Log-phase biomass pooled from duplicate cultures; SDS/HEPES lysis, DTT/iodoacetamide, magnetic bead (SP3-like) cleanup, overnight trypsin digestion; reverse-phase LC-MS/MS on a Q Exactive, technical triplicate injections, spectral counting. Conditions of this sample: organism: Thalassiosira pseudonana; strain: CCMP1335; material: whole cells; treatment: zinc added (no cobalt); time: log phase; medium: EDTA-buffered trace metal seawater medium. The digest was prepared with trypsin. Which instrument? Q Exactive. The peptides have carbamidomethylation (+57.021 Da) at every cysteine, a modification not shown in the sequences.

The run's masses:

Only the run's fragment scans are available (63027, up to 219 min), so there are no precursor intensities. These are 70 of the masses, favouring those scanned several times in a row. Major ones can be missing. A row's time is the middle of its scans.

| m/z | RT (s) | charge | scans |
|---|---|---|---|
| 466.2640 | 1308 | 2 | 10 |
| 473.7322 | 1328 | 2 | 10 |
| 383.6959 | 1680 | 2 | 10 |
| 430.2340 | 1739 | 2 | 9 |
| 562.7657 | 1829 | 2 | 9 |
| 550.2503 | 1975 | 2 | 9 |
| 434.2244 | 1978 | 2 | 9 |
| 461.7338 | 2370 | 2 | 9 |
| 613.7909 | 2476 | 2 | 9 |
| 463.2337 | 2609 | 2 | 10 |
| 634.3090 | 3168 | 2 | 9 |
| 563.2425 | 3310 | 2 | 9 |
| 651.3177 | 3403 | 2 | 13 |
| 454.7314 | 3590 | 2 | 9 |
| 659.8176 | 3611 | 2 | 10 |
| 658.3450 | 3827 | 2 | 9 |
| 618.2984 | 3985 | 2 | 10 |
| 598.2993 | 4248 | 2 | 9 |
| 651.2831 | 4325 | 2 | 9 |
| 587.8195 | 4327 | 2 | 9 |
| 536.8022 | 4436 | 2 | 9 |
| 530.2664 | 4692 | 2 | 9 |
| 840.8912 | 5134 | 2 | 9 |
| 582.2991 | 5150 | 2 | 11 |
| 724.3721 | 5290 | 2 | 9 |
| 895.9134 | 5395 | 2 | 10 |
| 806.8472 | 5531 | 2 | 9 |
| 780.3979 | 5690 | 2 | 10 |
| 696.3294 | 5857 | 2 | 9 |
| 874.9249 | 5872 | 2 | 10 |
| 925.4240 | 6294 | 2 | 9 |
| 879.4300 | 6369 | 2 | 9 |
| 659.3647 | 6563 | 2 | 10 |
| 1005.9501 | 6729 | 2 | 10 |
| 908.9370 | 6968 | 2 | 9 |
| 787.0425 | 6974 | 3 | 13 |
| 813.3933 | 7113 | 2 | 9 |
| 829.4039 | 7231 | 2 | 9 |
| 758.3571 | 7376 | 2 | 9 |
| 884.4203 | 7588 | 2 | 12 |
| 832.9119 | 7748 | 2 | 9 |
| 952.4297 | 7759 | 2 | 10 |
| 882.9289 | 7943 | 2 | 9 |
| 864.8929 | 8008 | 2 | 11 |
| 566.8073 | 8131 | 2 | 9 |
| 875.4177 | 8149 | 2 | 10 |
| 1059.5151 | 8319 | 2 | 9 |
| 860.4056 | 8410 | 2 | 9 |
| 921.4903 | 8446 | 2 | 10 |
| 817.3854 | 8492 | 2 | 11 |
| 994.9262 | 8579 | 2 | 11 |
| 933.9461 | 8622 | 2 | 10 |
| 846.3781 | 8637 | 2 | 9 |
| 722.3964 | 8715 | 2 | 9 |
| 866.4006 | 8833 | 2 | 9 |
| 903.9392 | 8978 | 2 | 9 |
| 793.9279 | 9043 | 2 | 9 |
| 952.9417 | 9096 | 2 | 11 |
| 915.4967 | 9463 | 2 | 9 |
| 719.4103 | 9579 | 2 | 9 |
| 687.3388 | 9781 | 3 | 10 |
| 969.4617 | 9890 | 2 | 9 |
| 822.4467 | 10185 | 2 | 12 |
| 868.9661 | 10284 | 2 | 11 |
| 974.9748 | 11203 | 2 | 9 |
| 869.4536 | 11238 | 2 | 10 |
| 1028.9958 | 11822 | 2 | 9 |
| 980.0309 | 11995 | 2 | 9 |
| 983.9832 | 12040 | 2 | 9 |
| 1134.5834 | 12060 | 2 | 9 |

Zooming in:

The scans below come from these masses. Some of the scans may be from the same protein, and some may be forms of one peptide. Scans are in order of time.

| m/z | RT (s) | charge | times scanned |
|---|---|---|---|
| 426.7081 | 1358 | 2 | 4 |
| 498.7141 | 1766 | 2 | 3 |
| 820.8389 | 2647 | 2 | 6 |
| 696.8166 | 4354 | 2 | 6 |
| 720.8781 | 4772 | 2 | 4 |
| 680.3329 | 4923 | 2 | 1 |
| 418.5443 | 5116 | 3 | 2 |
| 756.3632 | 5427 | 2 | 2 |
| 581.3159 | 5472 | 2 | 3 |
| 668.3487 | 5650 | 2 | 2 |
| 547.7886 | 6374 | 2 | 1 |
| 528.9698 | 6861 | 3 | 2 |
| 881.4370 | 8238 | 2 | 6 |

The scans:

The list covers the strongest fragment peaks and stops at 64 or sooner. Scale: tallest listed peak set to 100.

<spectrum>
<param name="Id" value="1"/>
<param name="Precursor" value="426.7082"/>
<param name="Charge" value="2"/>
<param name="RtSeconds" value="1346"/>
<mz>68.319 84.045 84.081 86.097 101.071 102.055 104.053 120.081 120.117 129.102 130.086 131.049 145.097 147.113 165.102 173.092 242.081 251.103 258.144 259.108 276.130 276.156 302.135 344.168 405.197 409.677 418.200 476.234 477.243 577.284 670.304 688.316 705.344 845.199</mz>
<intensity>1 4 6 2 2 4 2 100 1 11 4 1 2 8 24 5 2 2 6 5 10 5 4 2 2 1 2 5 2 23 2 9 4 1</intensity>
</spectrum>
Marked peaks: 147.11: y1 +K, 276.16: y2 +E, 405.20: y3 +E, 476.23: y4 +A, 577.28: y5 +T, 705.34: y6 +Q, 276.13: b2 +FQ, 129.10: y1-H2O, 130.09: y1-NH3, 258.14: y2-H2O, 688.32: y6-NH3, 344.17: y6-H2O 2+, 259.11: b2-NH3, 418.20: parent-NH3 2+, 145.10: int TA-CO, 173.09: int TA, 302.14: int TAE, 84.05: imm. E-H2O, 84.08: imm. K-NH3, 101.07: imm. Q, 102.06: imm. E, 120.08: imm. F
Candidates, best first:
1) FQTAEEK [0.99]
Protein: RL3, ribosomal protein 3, 60S large ribosomal subunit (RL3, B5YMS4, Thalassiosira pseudonana)

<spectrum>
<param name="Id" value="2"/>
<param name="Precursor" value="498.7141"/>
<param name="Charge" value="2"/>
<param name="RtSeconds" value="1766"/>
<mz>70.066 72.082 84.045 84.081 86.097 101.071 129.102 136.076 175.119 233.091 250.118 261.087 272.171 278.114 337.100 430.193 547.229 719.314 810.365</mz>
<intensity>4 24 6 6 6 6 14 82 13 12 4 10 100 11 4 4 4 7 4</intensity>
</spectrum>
Marked peaks: 175.12: y1 +R, 272.17: y2 +P, 547.23: y4 +CD, 719.31: y6 +TA, 278.11: b2 +YN, 261.09: b2-NH3, 250.12: a2, 70.07: imm. P, 136.08: imm. Y
Candidates, best first:
1) YNTACDPR [0.99]
Protein: Phospho-2-dehydro-3-deoxyheptonate aldolase (THAPSDRAFT_2790, B8BVC7, Thalassiosira pseudonana)

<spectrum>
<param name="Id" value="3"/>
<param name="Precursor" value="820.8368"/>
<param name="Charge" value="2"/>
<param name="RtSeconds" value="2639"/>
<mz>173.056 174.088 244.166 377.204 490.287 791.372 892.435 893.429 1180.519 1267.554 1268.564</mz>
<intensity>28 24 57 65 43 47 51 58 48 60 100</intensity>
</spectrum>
Marked peaks: 377.20: y3 +TEK, 490.29: y4 +L, 791.37: y7 +DAD, 892.44: y8 +T, 1180.52: y10 +CQ, 1267.55: y11 +S, 173.06: b2 +GD
Candidates, best first:
1) GDNSSCQTDADLTEK [0.99]
Protein: RL3, ribosomal protein 3, 60S large ribosomal subunit (RL3, B5YMS4, Thalassiosira pseudonana)

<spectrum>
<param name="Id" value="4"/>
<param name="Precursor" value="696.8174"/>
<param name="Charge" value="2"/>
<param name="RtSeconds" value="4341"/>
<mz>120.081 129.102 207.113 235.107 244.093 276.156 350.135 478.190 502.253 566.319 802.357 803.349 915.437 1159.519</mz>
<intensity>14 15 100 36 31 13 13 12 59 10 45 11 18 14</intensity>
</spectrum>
Marked peaks: 915.44: y7, 235.11: b2 +YA, 350.14: b3 +D, 478.19: b4 +Q, 129.10: y1-H2O, 207.11: a2, 244.09: int DQ, 120.08: imm. F
Candidates, best first:
1) YADQYTFLEDK [0.75]
Protein: Methyltransferase domain-containing protein (THAPSDRAFT_5309, B8C2J9, Thalassiosira pseudonana), if the peptide is right

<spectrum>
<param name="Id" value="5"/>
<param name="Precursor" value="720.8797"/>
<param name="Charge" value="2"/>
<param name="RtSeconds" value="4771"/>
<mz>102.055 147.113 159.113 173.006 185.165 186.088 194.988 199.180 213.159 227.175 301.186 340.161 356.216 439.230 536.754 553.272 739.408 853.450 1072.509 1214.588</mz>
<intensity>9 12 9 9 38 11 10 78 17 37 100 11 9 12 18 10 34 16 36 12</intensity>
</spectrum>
Marked peaks: 147.11: y1 +K, 301.19: y3 +PG, 739.41: y7, 853.45: y8 +N, 1214.59: y11 +ETM, 227.18: b2 +II, 356.22: b3 +E, 199.18: a2, 340.16: int NPQ, 439.23: int PQNV, 102.06: imm. E
Candidates, best first:
1) IIETMNPQNVPGK [0.99]
Protein: Phospho-2-dehydro-3-deoxyheptonate aldolase (THAPSDRAFT_2790, B8BVC7, Thalassiosira pseudonana)

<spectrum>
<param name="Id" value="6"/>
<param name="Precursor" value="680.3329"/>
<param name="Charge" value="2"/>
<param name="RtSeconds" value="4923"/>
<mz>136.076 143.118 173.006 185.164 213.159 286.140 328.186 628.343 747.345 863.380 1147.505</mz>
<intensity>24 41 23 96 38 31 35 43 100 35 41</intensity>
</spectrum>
Marked peaks: 747.35: y6, 1147.51: y10, 213.16: b2 +IV, 328.19: b3 +D, 185.16: a2, 286.14: int VDA
Candidates, best first:
1) IVDAVDPQEMSR [0.90]
Protein: Serine aminopeptidase S33 domain-containing protein (THAPSDRAFT_8472, B8C9K8, Thalassiosira pseudonana)

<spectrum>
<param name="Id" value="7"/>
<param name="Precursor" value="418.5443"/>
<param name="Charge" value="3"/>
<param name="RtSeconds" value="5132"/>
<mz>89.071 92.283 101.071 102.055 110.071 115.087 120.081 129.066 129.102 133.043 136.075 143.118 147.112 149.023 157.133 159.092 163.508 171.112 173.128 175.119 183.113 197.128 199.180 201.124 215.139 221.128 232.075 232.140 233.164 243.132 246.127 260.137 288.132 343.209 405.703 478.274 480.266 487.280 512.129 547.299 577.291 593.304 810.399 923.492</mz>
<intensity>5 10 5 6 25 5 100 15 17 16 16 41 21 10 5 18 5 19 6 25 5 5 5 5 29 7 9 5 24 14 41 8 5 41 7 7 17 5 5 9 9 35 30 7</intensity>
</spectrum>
Marked peaks: 175.12: y1 +R, 343.21: y3 +PA, 480.27: y4 +H, 810.40: y7 +GSW, 405.70: y7 2+, 171.11: b2 +VA, 143.12: a2, 110.07: imm. H, 133.04: imm. C(cam), 159.09: imm. W
Candidates, best first:
1) VACIGSWHPAR [0.99]
Protein: RL3, ribosomal protein 3, 60S large ribosomal subunit (RL3, B5YMS4, Thalassiosira pseudonana)

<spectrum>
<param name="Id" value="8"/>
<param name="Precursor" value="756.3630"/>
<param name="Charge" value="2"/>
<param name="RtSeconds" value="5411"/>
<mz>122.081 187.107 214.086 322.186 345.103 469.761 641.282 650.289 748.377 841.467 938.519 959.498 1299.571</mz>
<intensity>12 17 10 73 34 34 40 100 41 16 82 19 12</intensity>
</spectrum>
Marked peaks: 322.19: y2 +FR, 841.47: y7, 938.52: y8 +P, 469.76: y8 2+, 345.10: b3 +DND
Candidates, best first:
1) DNDASAPPHLTAFR [0.90]
Protein: RL3, ribosomal protein 3, 60S large ribosomal subunit (RL3, B5YMS4, Thalassiosira pseudonana)

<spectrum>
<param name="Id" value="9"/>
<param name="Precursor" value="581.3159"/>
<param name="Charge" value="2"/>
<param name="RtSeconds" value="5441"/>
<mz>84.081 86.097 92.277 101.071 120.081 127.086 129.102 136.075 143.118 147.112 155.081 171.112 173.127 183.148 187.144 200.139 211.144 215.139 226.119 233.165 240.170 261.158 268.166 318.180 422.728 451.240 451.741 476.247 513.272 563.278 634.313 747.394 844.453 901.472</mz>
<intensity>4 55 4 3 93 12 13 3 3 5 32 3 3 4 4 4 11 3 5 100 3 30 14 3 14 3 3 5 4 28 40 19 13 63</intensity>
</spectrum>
Marked peaks: 147.11: y1 +K, 476.25: y5, 563.28: y6 +S, 634.31: y7 +A, 747.39: y8 +L, 844.45: y9 +P, 422.73: y9 2+, 451.24: y10 2+ +G, 261.16: b2 +FL, 318.18: b3 +G, 901.47: b10, 129.10: y1-H2O, 233.17: a2, 127.09: int GP-CO, 143.12: int LG-CO, 155.08: int GP, 171.11: int LG, 183.15: int PL-CO, 211.14: int PL, 268.17: int LGP, 84.08: imm. K-NH3, 86.10: imm. L/I, 120.08: imm. F
Candidates, best first:
1) FLGPLASSGANK [0.99]
Protein: RL3, ribosomal protein 3, 60S large ribosomal subunit (RL3, B5YMS4, Thalassiosira pseudonana)

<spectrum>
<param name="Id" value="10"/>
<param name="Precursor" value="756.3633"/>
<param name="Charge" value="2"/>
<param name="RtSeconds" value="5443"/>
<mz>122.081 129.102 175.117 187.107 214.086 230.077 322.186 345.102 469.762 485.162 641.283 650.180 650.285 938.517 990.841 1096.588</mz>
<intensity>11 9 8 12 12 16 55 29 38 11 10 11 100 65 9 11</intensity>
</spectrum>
Same precursor as scan 8. Recurring here: scan 8's b3, y2, y8 and y8 2+.
Marked peaks: 175.12: y1 +R, 322.19: y2 +F, 938.52: y8, 469.76: y8 2+, 1096.59: y10 +SA, 230.08: b2 +DN, 345.10: b3 +D, 485.16: b5-H2O
Candidates, best first:
1) DNDASAPPHLTAFR [0.90]
Protein: RL3, ribosomal protein 3, 60S large ribosomal subunit (RL3, B5YMS4, Thalassiosira pseudonana)

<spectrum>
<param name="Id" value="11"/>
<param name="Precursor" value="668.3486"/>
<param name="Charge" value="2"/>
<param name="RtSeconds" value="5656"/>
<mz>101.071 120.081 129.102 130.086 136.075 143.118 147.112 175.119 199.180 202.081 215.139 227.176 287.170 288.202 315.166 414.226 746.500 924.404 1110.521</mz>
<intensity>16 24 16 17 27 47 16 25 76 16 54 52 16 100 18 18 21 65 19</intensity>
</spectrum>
Marked peaks: -
Candidates, best first: unassigned

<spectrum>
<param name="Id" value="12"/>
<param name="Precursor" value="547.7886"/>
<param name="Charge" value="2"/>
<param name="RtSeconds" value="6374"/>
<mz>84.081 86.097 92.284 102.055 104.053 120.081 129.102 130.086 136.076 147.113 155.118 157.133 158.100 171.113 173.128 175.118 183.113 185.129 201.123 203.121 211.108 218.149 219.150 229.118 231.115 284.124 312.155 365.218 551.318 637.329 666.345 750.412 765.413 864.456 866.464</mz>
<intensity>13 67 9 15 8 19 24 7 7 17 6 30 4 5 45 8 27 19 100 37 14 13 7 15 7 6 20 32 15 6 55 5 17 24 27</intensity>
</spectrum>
Marked peaks: 147.11: y1 +K, 218.15: y2 +A, 365.22: y3 +F, 551.32: y5 +SV, 666.35: y6 +D, 765.41: y7 +V, 866.46: y8 +T, 229.12: b2 +EV, 129.10: y1-H2O, 130.09: y1-NH3, 211.11: b2-H2O, 312.16: b3-H2O, 102.06: a1, 201.12: a2, 84.08: imm. K-NH3, 120.08: imm. F
Candidates, best first:
1) EVTVDSVFAK [0.99]
Protein: RL3, ribosomal protein 3, 60S large ribosomal subunit (RL3, B5YMS4, Thalassiosira pseudonana)

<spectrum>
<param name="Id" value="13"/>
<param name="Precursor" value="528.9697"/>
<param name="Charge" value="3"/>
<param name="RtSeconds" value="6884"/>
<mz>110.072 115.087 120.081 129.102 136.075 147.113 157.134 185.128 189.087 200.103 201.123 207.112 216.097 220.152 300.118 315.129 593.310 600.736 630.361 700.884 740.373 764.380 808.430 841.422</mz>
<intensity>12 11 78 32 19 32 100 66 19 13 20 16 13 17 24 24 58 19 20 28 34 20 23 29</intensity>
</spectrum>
Marked peaks: -
Candidates, best first: no reliable match

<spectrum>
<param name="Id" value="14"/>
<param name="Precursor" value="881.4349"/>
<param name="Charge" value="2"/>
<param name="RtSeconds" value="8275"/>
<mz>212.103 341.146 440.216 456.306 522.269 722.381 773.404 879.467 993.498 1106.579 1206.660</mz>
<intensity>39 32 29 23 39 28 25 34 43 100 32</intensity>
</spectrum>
Marked peaks: 522.27: y4, 722.38: y6 +SL, 993.50: y9 +DGV, 1106.58: y10 +I, 773.40: y14 2+, 212.10: int PN, 341.15: int EPN, 440.22: int PNEV
Candidates, best first:
1) SEPNEVIDGVSLPSYR [0.90]
Protein: Phospho-2-dehydro-3-deoxyheptonate aldolase (THAPSDRAFT_2790, B8BVC7, Thalassiosira pseudonana)

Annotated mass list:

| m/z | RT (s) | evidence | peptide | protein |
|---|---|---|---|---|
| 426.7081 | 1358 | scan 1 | FQTAEEK | RL3 |
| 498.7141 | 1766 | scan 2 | YNTACDPR | Phospho-2-dehydro-3-deoxyheptonate aldolase (B8BVC7) |
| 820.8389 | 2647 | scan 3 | GDNSSCQTDADLTEK | RL3 |
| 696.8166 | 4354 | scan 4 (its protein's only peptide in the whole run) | YADQYTFLEDK (uncertain) | Methyltransferase domain-containing protein (B8C2J9), if the peptide is right (rests on one peptide) |
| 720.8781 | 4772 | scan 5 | IIETMNPQNVPGK | Phospho-2-dehydro-3-deoxyheptonate aldolase (B8BVC7) |
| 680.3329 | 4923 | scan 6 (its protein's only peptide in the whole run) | IVDAVDPQEMSR | Serine aminopeptidase S33 domain-containing protein (B8C9K8) (rests on one peptide) |
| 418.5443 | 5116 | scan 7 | VACIGSWHPAR | RL3 |
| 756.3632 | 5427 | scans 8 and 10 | DNDASAPPHLTAFR | RL3 |
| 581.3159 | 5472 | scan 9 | FLGPLASSGANK | RL3 |
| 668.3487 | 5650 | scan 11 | no label | - |
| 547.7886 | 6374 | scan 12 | EVTVDSVFAK | RL3 |
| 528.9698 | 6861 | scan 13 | no label | - |
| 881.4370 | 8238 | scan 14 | SEPNEVIDGVSLPSYR | Phospho-2-dehydro-3-deoxyheptonate aldolase (B8BVC7) |

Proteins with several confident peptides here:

- Scans 1, 3, 7, 8, 9, 10 and 12: 6 peptides of RL3, ribosomal protein 3, 60S large ribosomal subunit (RL3, B5YMS4, Thalassiosira pseudonana). These scans cover residues 35-48, 205-214, 252-262, 292-306, 373-379 and 382-393 of its 395 residues.
- Scans 2, 5 and 14: 3 peptides of Phospho-2-dehydro-3-deoxyheptonate aldolase (THAPSDRAFT_2790, B8BVC7, Thalassiosira pseudonana). These scans cover residues 134-149, 319-331 and 436-443 of its 484 residues.